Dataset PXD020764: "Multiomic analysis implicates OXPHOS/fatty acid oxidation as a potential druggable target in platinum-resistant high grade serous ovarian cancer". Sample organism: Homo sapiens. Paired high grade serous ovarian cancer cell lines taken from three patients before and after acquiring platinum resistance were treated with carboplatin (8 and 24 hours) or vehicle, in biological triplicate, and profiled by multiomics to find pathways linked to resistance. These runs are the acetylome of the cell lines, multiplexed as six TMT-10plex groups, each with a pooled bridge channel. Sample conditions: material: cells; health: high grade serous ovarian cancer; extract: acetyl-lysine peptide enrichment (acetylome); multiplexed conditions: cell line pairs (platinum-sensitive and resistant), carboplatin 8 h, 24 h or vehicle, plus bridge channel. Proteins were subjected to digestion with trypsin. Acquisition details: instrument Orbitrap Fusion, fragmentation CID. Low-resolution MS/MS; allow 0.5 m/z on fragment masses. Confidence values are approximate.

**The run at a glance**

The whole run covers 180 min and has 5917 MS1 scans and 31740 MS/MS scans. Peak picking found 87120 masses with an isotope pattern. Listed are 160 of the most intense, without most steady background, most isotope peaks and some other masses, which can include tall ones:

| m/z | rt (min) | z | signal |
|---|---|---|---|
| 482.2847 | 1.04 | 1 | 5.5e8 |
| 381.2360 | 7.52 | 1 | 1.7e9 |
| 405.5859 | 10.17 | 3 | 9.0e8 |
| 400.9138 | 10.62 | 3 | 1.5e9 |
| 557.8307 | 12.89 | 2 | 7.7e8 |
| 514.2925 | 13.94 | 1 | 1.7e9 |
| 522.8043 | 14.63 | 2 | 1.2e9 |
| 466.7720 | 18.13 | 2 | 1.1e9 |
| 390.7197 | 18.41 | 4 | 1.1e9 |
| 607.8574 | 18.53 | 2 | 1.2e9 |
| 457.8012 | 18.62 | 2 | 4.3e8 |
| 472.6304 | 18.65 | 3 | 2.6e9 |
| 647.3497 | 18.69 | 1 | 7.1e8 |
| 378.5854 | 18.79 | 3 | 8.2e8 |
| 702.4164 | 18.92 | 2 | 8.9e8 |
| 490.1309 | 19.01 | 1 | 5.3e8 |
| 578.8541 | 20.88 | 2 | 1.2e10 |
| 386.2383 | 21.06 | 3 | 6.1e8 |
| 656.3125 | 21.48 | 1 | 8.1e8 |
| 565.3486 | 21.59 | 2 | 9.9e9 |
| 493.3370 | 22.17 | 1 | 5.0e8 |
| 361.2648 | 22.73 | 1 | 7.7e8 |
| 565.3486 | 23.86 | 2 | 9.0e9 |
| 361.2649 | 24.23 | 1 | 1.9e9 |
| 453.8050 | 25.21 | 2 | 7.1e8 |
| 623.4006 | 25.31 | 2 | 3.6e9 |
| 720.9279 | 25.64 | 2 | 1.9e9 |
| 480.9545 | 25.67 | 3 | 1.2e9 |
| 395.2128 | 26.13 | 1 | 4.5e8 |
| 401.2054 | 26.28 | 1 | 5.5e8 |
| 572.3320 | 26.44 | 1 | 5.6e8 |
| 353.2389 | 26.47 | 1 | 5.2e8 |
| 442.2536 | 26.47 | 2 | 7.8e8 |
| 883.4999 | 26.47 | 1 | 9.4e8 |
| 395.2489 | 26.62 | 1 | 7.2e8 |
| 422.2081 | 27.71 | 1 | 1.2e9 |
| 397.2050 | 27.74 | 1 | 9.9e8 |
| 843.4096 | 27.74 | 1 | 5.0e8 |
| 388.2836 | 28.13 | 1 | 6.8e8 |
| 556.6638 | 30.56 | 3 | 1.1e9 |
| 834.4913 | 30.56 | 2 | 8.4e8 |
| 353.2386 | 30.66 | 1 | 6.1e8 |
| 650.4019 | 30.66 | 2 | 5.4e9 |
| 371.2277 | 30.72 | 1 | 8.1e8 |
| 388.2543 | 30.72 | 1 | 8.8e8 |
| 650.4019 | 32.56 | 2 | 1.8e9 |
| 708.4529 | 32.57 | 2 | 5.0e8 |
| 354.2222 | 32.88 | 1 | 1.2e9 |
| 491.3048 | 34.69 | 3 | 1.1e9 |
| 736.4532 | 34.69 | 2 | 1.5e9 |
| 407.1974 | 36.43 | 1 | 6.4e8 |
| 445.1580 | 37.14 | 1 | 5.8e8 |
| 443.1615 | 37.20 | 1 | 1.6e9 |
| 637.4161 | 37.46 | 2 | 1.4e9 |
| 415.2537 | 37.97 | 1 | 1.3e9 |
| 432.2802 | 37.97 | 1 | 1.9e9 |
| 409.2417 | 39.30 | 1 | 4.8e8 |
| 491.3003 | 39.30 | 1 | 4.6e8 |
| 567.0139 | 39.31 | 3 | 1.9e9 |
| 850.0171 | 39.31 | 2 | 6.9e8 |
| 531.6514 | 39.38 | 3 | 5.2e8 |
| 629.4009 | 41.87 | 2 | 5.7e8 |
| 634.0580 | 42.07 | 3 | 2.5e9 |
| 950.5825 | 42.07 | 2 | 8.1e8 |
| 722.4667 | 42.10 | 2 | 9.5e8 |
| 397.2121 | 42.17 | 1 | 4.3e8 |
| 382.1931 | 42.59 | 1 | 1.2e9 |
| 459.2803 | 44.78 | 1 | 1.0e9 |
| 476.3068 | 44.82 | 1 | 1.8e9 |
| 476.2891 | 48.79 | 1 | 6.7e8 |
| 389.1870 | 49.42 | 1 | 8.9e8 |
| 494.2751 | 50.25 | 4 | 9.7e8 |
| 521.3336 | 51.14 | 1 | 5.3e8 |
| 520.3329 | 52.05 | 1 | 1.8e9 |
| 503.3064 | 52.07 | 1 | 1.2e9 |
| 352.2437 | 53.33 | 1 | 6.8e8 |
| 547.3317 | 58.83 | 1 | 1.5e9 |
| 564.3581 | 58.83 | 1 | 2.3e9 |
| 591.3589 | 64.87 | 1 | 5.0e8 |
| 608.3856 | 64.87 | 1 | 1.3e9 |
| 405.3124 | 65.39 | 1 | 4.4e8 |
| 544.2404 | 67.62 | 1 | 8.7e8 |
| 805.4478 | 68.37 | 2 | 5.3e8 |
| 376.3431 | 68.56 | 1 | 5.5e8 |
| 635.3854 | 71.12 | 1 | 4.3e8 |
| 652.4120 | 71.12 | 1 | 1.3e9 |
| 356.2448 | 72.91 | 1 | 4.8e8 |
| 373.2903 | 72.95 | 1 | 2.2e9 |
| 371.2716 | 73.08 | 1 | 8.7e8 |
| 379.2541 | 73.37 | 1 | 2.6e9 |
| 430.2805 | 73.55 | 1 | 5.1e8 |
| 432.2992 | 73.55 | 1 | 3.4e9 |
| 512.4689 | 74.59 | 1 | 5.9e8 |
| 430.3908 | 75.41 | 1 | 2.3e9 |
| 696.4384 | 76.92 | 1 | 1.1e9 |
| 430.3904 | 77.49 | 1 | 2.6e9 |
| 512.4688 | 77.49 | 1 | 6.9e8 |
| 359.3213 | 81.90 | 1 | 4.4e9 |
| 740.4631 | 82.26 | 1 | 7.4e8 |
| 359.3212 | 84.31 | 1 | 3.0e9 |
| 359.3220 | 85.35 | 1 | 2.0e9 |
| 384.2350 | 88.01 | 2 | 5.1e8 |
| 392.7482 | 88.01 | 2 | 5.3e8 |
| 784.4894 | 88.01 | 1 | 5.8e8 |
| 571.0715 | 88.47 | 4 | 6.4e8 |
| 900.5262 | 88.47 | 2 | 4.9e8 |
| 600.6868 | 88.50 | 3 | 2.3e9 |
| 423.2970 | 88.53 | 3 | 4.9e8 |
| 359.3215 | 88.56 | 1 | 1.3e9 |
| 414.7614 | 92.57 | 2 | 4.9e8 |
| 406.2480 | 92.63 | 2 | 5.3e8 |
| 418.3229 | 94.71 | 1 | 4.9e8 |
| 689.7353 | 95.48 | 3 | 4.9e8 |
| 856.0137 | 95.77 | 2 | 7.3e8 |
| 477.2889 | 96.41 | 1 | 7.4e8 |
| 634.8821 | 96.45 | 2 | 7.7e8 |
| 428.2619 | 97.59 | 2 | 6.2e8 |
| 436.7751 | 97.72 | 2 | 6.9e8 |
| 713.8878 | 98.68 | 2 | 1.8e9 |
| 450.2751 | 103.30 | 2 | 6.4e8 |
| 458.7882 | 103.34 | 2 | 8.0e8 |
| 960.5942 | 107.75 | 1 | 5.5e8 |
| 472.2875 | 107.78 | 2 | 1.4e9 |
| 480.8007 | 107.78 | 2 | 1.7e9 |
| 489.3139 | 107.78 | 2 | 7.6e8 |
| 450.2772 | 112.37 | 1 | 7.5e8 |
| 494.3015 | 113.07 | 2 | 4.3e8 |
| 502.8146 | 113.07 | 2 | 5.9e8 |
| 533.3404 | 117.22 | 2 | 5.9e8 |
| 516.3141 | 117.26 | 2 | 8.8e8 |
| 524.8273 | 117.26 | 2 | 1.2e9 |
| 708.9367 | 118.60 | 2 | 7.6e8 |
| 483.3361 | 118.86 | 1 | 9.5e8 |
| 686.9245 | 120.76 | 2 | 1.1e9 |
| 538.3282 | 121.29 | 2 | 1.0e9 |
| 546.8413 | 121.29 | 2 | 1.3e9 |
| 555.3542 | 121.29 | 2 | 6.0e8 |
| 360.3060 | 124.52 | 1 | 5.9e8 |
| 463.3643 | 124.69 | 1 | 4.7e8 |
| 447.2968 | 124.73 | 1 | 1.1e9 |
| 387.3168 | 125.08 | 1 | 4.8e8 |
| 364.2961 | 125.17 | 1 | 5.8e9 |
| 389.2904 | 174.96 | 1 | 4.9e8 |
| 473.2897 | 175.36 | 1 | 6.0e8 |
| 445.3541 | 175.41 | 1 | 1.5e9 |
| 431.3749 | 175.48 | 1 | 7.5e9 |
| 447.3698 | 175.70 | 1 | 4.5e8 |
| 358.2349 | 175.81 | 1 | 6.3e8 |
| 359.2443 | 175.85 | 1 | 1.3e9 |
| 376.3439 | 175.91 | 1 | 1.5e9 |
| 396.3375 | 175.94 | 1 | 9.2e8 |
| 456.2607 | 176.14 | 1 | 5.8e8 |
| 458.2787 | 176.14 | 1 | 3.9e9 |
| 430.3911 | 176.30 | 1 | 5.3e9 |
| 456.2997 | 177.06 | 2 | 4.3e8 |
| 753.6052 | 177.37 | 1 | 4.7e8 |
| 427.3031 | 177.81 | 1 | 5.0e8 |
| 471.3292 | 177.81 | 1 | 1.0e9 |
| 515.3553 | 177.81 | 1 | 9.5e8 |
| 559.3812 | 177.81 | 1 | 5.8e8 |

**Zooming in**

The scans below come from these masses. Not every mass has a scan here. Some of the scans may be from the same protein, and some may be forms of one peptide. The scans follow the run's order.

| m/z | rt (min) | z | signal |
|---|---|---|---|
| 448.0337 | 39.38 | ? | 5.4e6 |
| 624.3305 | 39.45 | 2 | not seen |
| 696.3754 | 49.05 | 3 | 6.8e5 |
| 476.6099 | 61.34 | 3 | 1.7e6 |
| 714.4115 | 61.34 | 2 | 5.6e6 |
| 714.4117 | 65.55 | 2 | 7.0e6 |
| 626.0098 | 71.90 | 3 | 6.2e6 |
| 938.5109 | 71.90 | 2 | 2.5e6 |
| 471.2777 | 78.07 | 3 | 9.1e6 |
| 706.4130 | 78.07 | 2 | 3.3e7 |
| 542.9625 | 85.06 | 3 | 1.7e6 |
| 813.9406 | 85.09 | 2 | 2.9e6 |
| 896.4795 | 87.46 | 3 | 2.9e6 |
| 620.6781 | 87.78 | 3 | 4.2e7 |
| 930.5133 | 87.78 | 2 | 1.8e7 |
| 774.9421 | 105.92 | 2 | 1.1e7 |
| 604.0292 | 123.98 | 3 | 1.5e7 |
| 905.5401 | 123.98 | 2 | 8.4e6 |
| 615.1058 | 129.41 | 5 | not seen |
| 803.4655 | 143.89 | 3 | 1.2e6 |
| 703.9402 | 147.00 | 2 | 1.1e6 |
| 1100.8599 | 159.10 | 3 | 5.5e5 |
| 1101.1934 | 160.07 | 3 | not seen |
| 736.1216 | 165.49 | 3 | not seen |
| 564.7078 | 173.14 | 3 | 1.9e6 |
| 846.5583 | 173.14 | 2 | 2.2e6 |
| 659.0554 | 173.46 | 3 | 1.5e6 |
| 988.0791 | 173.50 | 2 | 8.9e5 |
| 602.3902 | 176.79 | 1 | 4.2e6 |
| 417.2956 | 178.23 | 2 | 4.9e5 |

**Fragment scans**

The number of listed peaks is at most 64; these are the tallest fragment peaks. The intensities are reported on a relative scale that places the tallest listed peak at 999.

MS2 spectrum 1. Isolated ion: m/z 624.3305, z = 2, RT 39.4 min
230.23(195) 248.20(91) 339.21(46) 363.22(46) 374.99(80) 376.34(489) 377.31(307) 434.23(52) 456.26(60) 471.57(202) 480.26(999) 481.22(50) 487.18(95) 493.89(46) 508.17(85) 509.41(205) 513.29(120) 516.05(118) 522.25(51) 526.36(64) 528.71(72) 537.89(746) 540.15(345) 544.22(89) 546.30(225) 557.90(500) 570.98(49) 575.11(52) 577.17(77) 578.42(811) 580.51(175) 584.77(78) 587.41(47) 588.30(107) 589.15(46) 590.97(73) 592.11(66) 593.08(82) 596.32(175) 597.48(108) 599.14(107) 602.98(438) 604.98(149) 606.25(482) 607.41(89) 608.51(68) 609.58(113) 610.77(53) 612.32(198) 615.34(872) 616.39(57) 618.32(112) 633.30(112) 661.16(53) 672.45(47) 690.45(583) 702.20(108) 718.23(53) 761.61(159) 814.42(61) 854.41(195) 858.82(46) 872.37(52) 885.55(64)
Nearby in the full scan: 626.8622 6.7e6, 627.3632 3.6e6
Peak identities: y1 = 376.34 | y7^2 = 480.26 | b4 = 487.18 | y8^2 = 537.89 | b5-H2O = 540.15 | y2 = 546.30 | y3 = 633.30 | y4-H2O = 672.45 | y4 = 690.45 | b7 = 702.20 | y5 = 761.61 | b8-H2O = 854.41 | b8 = 872.37
Peptide call: (ac)-MDPTAGSK(ac)K(tmt) (almost certain)

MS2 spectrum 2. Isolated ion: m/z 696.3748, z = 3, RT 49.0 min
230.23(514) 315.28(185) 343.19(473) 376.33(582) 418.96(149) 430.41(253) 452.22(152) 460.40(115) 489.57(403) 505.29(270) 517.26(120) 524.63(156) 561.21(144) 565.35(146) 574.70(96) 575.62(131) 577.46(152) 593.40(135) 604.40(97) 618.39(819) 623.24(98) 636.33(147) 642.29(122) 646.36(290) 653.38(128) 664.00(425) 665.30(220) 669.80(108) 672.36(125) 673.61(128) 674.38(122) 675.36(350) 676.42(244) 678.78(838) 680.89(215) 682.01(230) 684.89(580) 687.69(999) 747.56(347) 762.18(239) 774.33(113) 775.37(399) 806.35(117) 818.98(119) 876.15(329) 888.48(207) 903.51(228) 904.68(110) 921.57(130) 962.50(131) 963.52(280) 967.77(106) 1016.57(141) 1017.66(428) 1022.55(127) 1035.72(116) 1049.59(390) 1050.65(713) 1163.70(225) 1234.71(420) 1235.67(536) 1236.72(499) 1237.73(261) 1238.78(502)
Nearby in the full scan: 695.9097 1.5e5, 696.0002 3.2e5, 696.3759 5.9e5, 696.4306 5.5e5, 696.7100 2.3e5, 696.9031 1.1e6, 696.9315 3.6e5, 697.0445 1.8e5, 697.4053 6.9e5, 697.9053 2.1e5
Peak identities: a1 = 315.28 | b1 = 343.19 | b5^2 = 418.96 | y3 = 452.22 | y4 = 565.35 | b3 = 593.40 | y5-H2O = 618.39 | y5 = 636.33 | b11^2 = 762.18 | y6 = 806.35 | y7 = 921.57 | y8 = 1022.55
Peptide call: (tmt)-ILHENTQTDK(ac)ALYNR (almost certain)

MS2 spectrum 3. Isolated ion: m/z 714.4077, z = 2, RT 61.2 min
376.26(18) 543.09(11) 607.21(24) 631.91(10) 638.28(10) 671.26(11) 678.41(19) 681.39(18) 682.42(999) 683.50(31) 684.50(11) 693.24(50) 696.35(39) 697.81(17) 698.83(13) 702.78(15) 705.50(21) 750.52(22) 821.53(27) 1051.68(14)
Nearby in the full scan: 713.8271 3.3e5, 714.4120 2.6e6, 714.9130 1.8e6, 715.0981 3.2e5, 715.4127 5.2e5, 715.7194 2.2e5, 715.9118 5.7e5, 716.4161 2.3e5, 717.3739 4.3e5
Peak identities: y1 = 376.26 | b3 = 607.21 | b4 = 678.41 | precursor-H2O^2 = 705.50 | y4 = 750.52 | y5 = 821.53
Peptide call: (tmt)-M(ox)MVAGFK(ac)K(tmt) (highly likely) or (tmt)-MM(ox)VAGFK(ac)K(tmt) (less likely)

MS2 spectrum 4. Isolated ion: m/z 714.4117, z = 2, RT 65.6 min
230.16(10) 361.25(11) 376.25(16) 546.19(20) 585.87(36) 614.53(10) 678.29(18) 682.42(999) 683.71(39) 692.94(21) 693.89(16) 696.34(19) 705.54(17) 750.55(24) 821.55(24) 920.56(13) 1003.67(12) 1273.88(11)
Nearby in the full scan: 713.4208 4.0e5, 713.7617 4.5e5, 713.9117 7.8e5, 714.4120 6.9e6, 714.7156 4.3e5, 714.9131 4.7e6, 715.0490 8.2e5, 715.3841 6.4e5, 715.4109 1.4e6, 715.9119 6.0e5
Same precursor as scan 3, but 4 min later. A modification may sit on another residue here, which would move the fragments between the two sites. Shared peaks include that scan's b4, y1, y4 and y5.
Peak identities: b1 = 361.25 | y1 = 376.25 | y2 = 546.19 | b4 = 678.29 | y4 = 750.55 | y5 = 821.55
Peptide call: (tmt)-MM(ox)VAGFK(ac)K(tmt) (more likely than not) or (tmt)-M(ox)MVAGFK(ac)K(tmt) (less likely)

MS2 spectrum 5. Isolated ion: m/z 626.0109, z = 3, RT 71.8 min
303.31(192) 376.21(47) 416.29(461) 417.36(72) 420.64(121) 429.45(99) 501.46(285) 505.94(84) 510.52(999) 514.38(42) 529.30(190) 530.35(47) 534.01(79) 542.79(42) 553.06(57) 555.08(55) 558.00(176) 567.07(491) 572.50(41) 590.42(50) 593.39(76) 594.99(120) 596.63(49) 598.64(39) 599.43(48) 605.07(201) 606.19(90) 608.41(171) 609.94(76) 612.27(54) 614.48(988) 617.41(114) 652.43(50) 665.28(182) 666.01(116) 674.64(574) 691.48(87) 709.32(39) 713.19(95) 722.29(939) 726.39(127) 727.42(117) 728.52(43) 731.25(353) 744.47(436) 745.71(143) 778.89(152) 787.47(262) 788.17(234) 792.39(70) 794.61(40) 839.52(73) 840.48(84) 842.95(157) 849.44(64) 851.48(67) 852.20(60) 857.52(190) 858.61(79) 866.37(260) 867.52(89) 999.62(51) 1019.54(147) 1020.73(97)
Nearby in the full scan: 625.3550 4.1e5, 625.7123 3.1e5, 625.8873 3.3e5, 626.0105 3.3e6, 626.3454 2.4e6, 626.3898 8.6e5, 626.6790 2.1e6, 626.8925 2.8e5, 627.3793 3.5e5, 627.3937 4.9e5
Peak identities: y2 = 303.31 | y3 = 416.29 | y3 13C = 417.36 | y7^2 = 429.45 | b7^2 = 510.52 | y8^2 = 514.38 | y4 = 529.30 | y4 13C = 530.35 | y9^2 = 542.79 | b8-H2O^2 = 558.00 | b8^2 = 567.07 | y10^2 = 593.39 | b10^2 = 674.64 | b4 = 691.48 | b11^2 = 731.25 | y6 = 744.47 | b12^2 = 787.47 | b5 = 792.39 | y7-H2O = 839.52 | y7-NH3 = 840.48 | b13-NH3^2 or b13-H2O^2 = 842.95 | b6 = 849.44 | b13^2 = 851.48 | y7 = 857.52 | y7 13C = 858.61 | b7 = 1019.54 | b7 13C = 1020.73
Peptide call: (tmt)-QM(ox)ADTGK(ac)LNTLLQR (almost certain)

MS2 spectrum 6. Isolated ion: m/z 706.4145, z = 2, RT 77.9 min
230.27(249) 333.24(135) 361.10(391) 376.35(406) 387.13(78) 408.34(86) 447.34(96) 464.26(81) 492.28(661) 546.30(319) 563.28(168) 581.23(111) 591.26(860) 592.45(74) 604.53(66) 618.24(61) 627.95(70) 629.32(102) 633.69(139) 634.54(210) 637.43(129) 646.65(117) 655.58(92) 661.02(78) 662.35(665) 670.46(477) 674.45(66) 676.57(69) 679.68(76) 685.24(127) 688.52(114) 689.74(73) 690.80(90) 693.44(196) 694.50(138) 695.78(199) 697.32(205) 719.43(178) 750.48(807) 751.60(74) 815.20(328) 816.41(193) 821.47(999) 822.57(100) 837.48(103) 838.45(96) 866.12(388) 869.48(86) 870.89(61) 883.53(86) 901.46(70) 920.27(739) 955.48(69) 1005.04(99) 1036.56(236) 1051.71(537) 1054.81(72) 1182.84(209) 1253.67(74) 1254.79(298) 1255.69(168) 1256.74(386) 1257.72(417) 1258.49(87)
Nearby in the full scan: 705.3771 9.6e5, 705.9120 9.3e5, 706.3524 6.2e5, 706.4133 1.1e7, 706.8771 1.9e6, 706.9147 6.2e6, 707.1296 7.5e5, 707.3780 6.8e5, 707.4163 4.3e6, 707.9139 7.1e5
Against scan 3, the neutral mass is about 15.99 Da lighter. Shared peaks include that scan's y1, y4 and y5. Shifted by that mass: that scan's b3 to 591.26, b4 to 662.35.
Peak identities: a1 = 333.24 | b1 = 361.10 | y1 = 376.35 | a2 = 464.26 | b2 = 492.28 | y2 = 546.30 | a3 = 563.28 | b3 = 591.26 | b3 13C = 592.45 | b4 = 662.35 | y3-NH3 = 676.57 | y3 = 693.44 | precursor-H2O^2 = 697.32 | b5 = 719.43 | y4 = 750.48 | y4 13C = 751.60 | y5 = 821.47 | y5 13C = 822.57 | y6 = 920.27 | b7 = 1036.56 | y7 = 1051.71
Peptide call: (tmt)-MMVAGFK(ac)K(tmt) (almost certain)

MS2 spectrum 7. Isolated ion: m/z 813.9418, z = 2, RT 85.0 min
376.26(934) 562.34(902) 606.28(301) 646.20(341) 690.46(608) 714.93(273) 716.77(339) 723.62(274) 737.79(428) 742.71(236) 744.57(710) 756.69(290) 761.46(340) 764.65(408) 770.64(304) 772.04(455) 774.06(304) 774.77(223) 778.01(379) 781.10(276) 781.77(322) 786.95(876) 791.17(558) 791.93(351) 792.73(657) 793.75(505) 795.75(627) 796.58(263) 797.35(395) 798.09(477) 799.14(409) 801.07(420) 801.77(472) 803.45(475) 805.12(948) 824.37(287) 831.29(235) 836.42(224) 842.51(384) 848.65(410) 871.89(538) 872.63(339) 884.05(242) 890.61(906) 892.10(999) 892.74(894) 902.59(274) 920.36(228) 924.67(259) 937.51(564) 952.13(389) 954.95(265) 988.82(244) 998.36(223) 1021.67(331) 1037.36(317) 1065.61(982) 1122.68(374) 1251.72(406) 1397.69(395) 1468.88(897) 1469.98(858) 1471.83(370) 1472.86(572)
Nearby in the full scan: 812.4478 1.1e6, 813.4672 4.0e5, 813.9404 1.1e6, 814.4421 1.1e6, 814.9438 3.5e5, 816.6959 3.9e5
Peak identities: y1 = 376.26 | y2 = 562.34 | b4 = 606.28 | y3 = 690.46 | y4 = 803.45 | precursor-H2O^2 = 805.12 | b6 = 824.37 | y5 = 890.61 | b7 = 937.51 | y6 = 1021.67 | b8 = 1065.61 | y7 = 1122.68 | b9 = 1251.72
Peptide call: (tmt)-GSMTMSIQWK(tmt) (almost certain)

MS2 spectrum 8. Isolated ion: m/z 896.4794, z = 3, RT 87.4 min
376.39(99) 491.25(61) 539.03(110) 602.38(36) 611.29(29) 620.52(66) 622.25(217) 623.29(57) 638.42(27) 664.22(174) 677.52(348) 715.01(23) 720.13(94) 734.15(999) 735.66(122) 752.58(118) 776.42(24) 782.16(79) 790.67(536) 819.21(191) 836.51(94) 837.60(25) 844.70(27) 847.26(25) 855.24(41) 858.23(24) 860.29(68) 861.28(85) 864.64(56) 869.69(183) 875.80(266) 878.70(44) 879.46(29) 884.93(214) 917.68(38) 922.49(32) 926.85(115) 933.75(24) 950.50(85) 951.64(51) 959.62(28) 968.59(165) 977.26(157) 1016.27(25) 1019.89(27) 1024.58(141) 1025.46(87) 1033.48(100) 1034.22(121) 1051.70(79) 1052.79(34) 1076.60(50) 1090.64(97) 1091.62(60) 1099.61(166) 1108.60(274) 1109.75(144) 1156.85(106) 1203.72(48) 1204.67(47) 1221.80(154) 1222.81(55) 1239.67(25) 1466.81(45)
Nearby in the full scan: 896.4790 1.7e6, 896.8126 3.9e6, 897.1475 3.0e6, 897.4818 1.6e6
Peak identities: y1 = 376.39 | b8^2 = 539.03 | y3 = 622.25 | y3 13C = 623.29 | b4 = 638.42 | b10^2 = 677.52 | b11^2 = 734.15 | y4 = 735.66 | b5 = 752.58 | b12^2 = 790.67 | b13^2 = 819.21 | y5 = 836.51 | y5 13C = 837.60 | b14^2 = 869.69 | b15-H2O^2 = 917.68 | b15^2 = 926.85 | y6 = 950.50 | y6 13C = 951.64 | b16^2 = 977.26 | b17-H2O^2 = 1024.58 | b17^2 or y7-H2O = 1033.48 | y7 = 1051.70 | y7 13C = 1052.79 | b8 = 1076.60 | y8 = 1108.60 | y8 13C = 1109.75 | b19^2 = 1156.85 | y9-H2O = 1203.72 | y9 = 1221.80 | b9 = 1239.67 | b11 = 1466.81
Peptide call: (tmt)-HAAENPGK(ac)YNILGTNTIMDK(tmt) (almost certain)

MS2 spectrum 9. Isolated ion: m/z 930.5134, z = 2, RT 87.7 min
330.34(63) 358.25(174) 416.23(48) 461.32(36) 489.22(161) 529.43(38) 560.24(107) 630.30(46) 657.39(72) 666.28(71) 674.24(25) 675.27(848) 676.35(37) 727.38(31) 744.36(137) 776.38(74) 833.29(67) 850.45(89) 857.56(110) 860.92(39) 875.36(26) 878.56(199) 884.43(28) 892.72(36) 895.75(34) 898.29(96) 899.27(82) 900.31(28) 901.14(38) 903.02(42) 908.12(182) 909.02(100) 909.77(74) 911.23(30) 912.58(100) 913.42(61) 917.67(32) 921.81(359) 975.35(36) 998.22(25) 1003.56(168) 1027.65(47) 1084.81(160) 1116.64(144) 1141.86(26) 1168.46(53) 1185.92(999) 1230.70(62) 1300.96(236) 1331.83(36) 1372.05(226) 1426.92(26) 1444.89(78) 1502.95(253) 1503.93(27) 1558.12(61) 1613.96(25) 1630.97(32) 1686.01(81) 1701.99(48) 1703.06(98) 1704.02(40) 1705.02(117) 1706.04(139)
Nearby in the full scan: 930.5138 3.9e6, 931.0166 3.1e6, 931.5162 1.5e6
Relative to scan 5, this peptide measures about 16.00 Da lighter. Shared peaks include scan 5's y3, y4, y6 and y7. Shifted by that mass: that scan's b4 to 675.27, b5 to 776.38, b6 to 833.29, b7 to 1003.56.
Peak identities: a1 = 330.34 | b1 = 358.25 | y3 = 416.23 | a2 = 461.32 | b2 = 489.22 | y4 = 529.43 | b3 = 560.24 | y5 = 630.30 | b4-H2O = 657.39 | b4 = 675.27 | b4 13C = 676.35 | y6-NH3 = 727.38 | y6 = 744.36 | b5 = 776.38 | b6 = 833.29 | y7 = 857.56 | precursor-H2O^2 = 921.81 | b7 = 1003.56 | y8 = 1027.65 | y9 = 1084.81 | b8 = 1116.64 | y10 = 1185.92 | b9 = 1230.70 | y11 = 1300.96 | b10 = 1331.83 | y12 = 1372.05 | b11-H2O = 1426.92 | b11 = 1444.89 | y13 = 1502.95 | y13 13C = 1503.93 | b12 = 1558.12 | b13 = 1686.01
Peptide call: (tmt)-QMADTGK(ac)LNTLLQR (almost certain)

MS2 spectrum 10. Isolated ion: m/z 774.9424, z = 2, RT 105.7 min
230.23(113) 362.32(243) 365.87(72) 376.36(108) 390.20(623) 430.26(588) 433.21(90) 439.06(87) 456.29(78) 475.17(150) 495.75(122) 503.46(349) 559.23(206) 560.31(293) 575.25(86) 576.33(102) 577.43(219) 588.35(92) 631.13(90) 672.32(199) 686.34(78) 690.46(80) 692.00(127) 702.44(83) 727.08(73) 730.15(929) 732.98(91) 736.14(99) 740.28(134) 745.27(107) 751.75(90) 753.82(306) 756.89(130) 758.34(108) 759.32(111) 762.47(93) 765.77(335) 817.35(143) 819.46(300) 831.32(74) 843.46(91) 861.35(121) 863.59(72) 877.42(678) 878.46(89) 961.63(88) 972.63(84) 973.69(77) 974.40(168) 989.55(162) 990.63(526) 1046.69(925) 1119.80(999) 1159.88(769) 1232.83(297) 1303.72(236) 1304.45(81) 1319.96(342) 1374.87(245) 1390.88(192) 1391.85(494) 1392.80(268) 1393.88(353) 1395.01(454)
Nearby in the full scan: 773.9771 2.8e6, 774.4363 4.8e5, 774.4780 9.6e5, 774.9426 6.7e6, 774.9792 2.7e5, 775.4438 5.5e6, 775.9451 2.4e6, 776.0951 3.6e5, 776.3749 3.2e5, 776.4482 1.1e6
Peak identities: a1 = 362.32 | b1 = 390.20 | y4 = 430.26 | a2 = 475.17 | b6^2 or y8^2 = 495.75 | b2 = 503.46 | y5 = 559.23 | b3 = 560.31 | y6 = 672.32 | a4 = 702.44 | b4 = 730.15 | precursor-H2O^2 = 765.77 | y7 = 819.46 | b5 = 877.42 | b5 13C = 878.46 | b6-H2O or y8-NH3 = 972.63 | y8 = 989.55 | b6 = 990.63 | y9 = 1046.69 | b7 = 1119.80 | y10 = 1159.88 | b8 = 1232.83 | b9 = 1303.72 | b10 = 1374.87
Peptide call: (tmt)-C(cam)LGK(ac)FIEIAAR (almost certain)

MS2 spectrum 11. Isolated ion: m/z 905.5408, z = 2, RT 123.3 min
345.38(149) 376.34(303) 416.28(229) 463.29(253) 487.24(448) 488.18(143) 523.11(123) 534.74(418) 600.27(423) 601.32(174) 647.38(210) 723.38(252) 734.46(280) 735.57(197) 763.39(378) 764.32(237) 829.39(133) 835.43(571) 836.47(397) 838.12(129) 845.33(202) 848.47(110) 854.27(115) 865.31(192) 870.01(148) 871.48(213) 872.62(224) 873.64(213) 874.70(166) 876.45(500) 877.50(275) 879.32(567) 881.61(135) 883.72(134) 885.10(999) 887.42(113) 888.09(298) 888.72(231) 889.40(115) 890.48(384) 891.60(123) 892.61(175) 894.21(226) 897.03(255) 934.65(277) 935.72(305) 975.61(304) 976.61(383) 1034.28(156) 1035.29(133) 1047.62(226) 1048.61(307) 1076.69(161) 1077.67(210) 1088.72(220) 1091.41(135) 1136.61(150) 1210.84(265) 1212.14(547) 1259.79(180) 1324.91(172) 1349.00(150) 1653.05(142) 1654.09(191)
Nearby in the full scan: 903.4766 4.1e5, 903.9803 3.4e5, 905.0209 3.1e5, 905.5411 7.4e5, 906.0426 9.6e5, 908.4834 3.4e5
Peak identities: b1 = 345.38 | y1 = 376.34 | b2 = 416.28 | y2 = 463.29 | b3 = 487.24 | b3 13C = 488.18 | b4 = 600.27 | b4 13C = 601.32 | y4 = 647.38 | y5 = 734.46 | b5 = 763.39 | b5 13C = 764.32 | y6 = 835.43 | y6 13C = 836.47 | b6 = 876.45 | b6 13C = 877.50 | y7 = 934.65 | b7 = 975.61 | y8 = 1047.62 | b8 = 1076.69 | y9 = 1210.84
Peptide call: (tmt)-DAAIYLVTSLASK(tmt) (almost certain)

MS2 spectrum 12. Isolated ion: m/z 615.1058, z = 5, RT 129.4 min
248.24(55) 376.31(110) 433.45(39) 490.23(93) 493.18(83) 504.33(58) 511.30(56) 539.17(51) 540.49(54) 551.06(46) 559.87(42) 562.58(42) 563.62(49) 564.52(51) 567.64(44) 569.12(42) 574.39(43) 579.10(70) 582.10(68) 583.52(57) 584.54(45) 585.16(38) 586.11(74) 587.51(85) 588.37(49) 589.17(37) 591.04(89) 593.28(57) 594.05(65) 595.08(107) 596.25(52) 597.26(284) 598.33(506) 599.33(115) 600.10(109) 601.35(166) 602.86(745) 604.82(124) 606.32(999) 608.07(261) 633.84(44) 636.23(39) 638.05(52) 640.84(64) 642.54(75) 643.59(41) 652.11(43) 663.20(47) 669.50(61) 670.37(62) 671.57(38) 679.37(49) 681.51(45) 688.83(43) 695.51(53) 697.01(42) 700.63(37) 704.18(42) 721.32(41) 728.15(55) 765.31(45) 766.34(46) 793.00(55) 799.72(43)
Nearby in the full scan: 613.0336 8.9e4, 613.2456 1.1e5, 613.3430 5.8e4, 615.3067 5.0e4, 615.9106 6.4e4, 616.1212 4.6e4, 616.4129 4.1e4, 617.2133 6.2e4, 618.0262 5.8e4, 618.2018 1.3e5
Peak identities: none
Peptide call: unassigned

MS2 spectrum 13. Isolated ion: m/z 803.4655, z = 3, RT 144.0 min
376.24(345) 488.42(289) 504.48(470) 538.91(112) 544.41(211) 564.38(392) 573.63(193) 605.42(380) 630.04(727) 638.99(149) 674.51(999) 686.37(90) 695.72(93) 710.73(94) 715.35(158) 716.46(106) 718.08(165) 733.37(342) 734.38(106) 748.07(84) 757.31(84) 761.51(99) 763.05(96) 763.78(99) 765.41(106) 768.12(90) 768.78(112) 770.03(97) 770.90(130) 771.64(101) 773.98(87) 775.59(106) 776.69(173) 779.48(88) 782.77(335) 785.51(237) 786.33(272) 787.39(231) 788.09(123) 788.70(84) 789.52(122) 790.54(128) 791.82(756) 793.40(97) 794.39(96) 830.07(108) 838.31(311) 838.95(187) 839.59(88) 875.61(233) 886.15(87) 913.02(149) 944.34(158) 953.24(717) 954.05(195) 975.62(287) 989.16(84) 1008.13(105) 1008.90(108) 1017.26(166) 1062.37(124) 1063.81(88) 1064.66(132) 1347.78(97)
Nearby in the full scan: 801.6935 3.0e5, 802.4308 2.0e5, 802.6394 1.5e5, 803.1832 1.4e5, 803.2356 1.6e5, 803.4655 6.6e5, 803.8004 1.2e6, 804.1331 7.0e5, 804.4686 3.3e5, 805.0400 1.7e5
Peak identities: y1 = 376.24 | y2 = 504.48 | y3 = 605.42 | b10-H2O^2 = 630.04 | b10^2 = 638.99 | b11^2 = 674.51 | y4 = 733.37 | y4 13C = 734.38 | b14^2 = 838.31 | b16^2 = 953.24 | b7 = 975.62 | b17^2 = 1017.26 | b11 = 1347.78
Peptide call: (tmt)-DAAIYLVTSLASK(ac)AQTQK(tmt) (highly likely)

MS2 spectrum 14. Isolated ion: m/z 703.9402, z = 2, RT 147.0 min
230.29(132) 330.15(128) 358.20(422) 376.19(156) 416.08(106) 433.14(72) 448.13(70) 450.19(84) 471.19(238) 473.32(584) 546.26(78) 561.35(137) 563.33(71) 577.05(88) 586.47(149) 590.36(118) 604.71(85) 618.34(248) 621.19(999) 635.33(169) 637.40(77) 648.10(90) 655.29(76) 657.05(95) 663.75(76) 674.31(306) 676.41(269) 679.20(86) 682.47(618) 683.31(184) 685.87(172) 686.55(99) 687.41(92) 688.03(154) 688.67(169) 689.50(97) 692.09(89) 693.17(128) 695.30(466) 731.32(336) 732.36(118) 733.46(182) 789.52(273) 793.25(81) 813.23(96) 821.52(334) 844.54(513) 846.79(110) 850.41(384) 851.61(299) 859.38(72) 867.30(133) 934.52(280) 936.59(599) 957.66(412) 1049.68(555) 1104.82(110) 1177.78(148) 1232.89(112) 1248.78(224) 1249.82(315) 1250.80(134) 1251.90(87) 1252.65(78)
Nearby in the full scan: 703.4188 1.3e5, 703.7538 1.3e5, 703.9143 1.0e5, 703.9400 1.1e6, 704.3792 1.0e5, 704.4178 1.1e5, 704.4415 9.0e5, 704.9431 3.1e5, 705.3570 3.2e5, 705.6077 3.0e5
Peak identities: a1 = 330.15 | b1 = 358.20 | y3-NH3 = 433.14 | y3 = 450.19 | b2 = 471.19 | y4-NH3 = 546.26 | y4 = 563.33 | a3 = 590.36 | b3 = 618.34 | y5 = 676.41 | precursor-H2O^2 = 695.30 | b4 = 731.32 | b4 13C = 732.36 | y6 = 789.52 | b5 = 844.54 | y7 = 936.59 | b6 = 957.66 | y8 = 1049.68 | b7 = 1104.82 | b8 = 1232.89
Peptide call: (tmt)-QIFILLFQR (almost certain)

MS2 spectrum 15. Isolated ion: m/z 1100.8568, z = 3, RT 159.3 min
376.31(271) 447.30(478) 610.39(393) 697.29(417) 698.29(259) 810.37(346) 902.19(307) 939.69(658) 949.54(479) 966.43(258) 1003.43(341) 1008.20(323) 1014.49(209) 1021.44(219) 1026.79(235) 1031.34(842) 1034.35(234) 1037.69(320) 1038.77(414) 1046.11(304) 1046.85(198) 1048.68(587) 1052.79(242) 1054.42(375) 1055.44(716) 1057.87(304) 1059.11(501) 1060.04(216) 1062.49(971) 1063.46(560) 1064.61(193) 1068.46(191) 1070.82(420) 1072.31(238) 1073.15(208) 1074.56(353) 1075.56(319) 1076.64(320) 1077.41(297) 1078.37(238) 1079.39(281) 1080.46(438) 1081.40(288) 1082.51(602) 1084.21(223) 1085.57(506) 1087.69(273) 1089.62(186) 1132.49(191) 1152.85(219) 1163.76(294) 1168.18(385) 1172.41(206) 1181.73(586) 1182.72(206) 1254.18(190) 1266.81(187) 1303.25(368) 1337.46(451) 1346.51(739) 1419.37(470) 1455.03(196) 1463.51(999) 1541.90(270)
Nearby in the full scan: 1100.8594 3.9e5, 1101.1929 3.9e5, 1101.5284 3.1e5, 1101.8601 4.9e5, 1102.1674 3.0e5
Peak identities: y1 = 376.31 | y2 = 447.30 | y3 = 610.39 | y4 = 697.29 | y5 = 810.37 | b13^2 = 902.19 | y6 = 939.69 | b6 = 949.54 | b14^2 = 966.43 | y7-NH3 = 1021.44 | y7 = 1038.77 | b7 = 1062.49 | b7 13C = 1063.46 | b17^2 = 1132.49 | b8 = 1163.76 | b18^2 = 1181.73 | b21^2 = 1346.51 | b23^2 = 1463.51 | b11 = 1541.90
Peptide call: (tmt)-FDENDVITC(cam)FANFESDEVELSYAK(tmt) (highly likely)

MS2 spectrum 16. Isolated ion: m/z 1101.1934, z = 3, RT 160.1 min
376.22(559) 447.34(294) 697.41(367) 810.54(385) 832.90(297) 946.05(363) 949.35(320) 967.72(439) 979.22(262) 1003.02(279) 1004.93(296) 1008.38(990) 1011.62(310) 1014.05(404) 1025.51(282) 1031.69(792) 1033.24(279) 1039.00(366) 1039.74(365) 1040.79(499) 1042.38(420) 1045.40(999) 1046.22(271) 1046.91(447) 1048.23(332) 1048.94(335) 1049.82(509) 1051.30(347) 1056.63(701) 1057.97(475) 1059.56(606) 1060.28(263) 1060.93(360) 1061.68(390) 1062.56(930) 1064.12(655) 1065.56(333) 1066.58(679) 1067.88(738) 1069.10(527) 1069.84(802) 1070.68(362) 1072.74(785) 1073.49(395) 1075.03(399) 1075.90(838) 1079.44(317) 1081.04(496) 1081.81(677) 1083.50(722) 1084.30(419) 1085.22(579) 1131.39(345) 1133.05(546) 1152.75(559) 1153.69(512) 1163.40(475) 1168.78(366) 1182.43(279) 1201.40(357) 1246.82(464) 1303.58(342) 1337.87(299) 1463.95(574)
Peak identities: y1 = 376.22 | y2 = 447.34 | y4 = 697.41 | y5 = 810.54 | b6 = 949.35 | b7 = 1062.56 | b16^2 = 1067.88 | y16^2 = 1069.84 | b8 = 1163.40 | b18^2 = 1182.43 | b19^2 = 1246.82 | b21-H2O^2 = 1337.87 | b23^2 = 1463.95
Peptide call: (tmt)-FDENDVITC(cam)FAN(deam)FESDEVELSYAK(tmt) (less likely) or (tmt)-FDENDVITC(cam)FANFESDEVELSYAK(tmt) picked at isotope +1 (less likely)

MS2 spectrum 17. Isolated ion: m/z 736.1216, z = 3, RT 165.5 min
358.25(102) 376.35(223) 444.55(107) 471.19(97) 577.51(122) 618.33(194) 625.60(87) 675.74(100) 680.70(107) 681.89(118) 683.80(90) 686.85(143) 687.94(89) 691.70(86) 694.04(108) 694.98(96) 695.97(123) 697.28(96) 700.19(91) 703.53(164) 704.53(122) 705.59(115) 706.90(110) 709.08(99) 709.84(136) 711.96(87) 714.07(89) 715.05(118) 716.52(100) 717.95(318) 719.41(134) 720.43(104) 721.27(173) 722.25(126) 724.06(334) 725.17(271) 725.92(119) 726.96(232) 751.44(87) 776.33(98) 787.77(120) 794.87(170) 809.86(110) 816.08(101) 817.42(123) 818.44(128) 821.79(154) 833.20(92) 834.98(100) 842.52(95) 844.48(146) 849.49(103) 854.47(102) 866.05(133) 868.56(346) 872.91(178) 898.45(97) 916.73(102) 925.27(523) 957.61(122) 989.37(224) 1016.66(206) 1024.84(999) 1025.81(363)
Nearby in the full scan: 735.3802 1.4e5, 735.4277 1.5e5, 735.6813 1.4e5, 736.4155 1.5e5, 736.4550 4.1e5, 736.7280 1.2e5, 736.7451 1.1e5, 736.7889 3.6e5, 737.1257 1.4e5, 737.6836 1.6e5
Against scan 14, this peptide measures about 799.48 Da heavier. The peaks in common include scan 14's b2, b3, b5 and b6.
Peak identities: b1 or y1-H2O = 358.25 | y1 = 376.35 | b2 = 471.19 | b3 = 618.33 | y8^2 = 625.60 | y9^2 = 681.89 | b10^2 = 751.44 | y11^2 = 794.87 | y5 = 818.44 | b5 = 844.48 | y12^2 = 868.56 | y13^2 = 925.27 | b6 = 957.61
Peptide call: (tmt)-QIFILLFQRLQNSK(tmt) (almost certain)

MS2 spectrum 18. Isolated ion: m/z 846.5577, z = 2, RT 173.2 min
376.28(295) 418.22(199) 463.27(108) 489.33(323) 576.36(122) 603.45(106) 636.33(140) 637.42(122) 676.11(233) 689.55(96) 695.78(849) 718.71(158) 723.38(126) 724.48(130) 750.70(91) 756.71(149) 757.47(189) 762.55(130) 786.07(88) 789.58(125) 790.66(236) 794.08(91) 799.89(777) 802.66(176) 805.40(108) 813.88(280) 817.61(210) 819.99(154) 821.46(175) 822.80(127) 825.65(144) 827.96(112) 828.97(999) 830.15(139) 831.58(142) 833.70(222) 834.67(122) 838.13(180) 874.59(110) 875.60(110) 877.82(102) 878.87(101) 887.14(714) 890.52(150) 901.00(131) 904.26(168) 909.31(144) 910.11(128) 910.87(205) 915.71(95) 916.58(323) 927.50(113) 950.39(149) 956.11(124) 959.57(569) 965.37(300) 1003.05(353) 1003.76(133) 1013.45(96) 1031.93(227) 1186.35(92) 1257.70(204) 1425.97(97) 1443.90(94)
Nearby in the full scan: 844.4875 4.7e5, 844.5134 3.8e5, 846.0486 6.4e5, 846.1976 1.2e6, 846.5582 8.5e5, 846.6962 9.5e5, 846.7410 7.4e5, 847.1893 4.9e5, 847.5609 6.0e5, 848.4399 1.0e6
Peak identities: y1 = 376.28 | y2 = 463.27 | y3 = 576.36 | b3 = 603.45 | y4 = 689.55 | y5 = 802.66 | b6 = 890.52 | y6 = 915.71 | y7 = 1003.05 | b7 = 1003.76
Peptide call: (tmt)-ILFSSLILISK(tmt) (highly likely)

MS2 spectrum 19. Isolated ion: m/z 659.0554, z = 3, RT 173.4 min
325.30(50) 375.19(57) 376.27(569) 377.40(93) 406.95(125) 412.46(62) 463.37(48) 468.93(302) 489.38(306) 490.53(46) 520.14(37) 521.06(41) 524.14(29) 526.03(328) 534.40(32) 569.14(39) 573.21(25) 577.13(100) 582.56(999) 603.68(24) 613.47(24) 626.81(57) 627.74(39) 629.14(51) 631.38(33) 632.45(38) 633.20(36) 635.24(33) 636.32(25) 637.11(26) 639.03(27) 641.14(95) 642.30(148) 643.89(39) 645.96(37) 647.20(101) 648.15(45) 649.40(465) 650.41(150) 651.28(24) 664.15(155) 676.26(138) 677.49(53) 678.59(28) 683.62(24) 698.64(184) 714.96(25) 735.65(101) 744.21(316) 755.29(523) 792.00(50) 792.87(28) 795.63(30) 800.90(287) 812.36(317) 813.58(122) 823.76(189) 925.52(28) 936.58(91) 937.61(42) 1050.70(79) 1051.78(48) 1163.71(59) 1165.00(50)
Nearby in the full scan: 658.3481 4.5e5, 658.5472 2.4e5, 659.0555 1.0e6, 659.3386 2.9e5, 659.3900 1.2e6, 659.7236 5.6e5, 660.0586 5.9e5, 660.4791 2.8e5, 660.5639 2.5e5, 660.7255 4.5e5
Peak identities: y1 = 376.27 | y1 13C = 377.40 | y4^2 = 406.95 | b6^2 = 468.93 | y2 = 489.38 | y2 13C = 490.53 | b7^2 = 526.03 | y7^2 = 577.13 | b8^2 = 582.56 | y3-H2O = 631.38 | y3 = 649.40 | b9^2 = 664.15 | b4 = 676.26 | b10^2 = 744.21 | b11^2 = 800.90 | y4 = 812.36 | y5 = 925.52 | b6 = 936.58 | b6 13C = 937.61 | b7 = 1050.70 | b7 13C = 1051.78 | b8 = 1163.71
Peptide call: (tmt)-SFLVFINLYC(cam)IK(tmt) (almost certain)

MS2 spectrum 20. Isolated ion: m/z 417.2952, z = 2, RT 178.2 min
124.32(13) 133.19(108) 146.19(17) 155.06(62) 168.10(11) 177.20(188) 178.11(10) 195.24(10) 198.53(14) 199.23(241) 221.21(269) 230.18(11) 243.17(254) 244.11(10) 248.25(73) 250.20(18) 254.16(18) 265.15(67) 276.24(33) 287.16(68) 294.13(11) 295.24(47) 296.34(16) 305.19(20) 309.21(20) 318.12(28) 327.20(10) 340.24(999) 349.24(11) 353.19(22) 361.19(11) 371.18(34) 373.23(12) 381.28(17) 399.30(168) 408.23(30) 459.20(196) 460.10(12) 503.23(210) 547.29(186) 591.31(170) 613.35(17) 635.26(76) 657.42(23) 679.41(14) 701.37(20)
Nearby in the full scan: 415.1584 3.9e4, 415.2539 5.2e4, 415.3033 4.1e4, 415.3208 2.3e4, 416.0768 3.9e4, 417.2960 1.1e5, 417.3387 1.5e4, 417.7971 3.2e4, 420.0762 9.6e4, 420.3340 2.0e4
Peak identities: none
Peptide call: no confident match

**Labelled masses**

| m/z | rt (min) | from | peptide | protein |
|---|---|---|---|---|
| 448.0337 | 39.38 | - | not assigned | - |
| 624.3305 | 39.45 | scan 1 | (ac)-MDPTAGSK(ac)K(tmt) | MASTL |
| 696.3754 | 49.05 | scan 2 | (tmt)-ILHENTQTDK(ac)ALYNR | MTHFD1L |
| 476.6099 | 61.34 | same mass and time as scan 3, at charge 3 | (tmt)-M(ox)MVAGFK(ac)K(tmt) (site uncertain) | HNRNPU |
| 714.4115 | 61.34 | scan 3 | (tmt)-M(ox)MVAGFK(ac)K(tmt) (site uncertain) | HNRNPU |
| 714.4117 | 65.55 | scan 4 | (tmt)-MM(ox)VAGFK(ac)K(tmt) (site uncertain) | HNRNPU |
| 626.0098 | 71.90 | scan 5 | (tmt)-QM(ox)ADTGK(ac)LNTLLQR | HNRNPU |
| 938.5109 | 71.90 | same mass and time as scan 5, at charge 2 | (tmt)-QM(ox)ADTGK(ac)LNTLLQR | HNRNPU |
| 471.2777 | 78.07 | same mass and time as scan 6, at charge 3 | (tmt)-MMVAGFK(ac)K(tmt) | HNRNPU |
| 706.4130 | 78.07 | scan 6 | (tmt)-MMVAGFK(ac)K(tmt) | HNRNPU |
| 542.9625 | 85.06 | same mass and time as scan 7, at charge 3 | (tmt)-GSMTMSIQWK(tmt) | MTHFD1L |
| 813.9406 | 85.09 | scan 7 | (tmt)-GSMTMSIQWK(tmt) | MTHFD1L |
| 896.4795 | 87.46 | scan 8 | (tmt)-HAAENPGK(ac)YNILGTNTIMDK(tmt) | HNRNPU |
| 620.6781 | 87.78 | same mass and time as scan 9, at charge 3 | (tmt)-QMADTGK(ac)LNTLLQR | HNRNPU |
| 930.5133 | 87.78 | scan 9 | (tmt)-QMADTGK(ac)LNTLLQR | HNRNPU |
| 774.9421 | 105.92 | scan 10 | (tmt)-C(cam)LGK(ac)FIEIAAR | HNRNPU |
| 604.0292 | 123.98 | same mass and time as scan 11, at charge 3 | (tmt)-DAAIYLVTSLASK(tmt) | CSE1L |
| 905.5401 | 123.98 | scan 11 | (tmt)-DAAIYLVTSLASK(tmt) | CSE1L |
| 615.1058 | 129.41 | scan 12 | not assigned | - |
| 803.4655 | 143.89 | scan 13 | (tmt)-DAAIYLVTSLASK(ac)AQTQK(tmt) | CSE1L |
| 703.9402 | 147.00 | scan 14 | (tmt)-QIFILLFQR | CSE1L |
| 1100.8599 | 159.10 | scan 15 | (tmt)-FDENDVITC(cam)FANFESDEVELSYAK(tmt) | HNRNPU |
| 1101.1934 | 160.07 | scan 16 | (tmt)-FDENDVITC(cam)FAN(deam)FESDEVELSYAK(tmt) (only a guess) | HNRNPU, if the peptide is right |
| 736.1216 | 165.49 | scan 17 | (tmt)-QIFILLFQRLQNSK(tmt) | CSE1L |
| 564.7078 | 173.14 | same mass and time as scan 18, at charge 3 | (tmt)-ILFSSLILISK(tmt) | CSE1L |
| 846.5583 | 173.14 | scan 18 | (tmt)-ILFSSLILISK(tmt) | CSE1L |
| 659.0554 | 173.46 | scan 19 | (tmt)-SFLVFINLYC(cam)IK(tmt) | CSE1L |
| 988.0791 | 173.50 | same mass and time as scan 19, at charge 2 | (tmt)-SFLVFINLYC(cam)IK(tmt) | CSE1L |
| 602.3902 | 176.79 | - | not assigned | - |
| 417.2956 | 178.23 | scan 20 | not assigned | - |

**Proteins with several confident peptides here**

- Scans 2 and 7: 2 peptides of Monofunctional C1-tetrahydrofolate synthase, mitochondrial (MTHFD1L, Q6UB35). These scans cover residues 244-253 and 507-521 of its 978 residues.
- Scans 3, 4, 5, 6, 8, 9, 10 and 15: 5 peptides of Heterogeneous nuclear ribonucleoprotein U (HNRNPU, Q00839). These scans cover residues 400-423, 517-558 and 562-572 of its 825 residues. Scan 16 may belong here too.
- Scans 11, 13, 14, 17, 18 and 19: 6 peptides of Exportin-2 (CSE1L, P55060). These scans cover residues 207-217, 428-445, 769-782 and 789-800 of its 971 residues.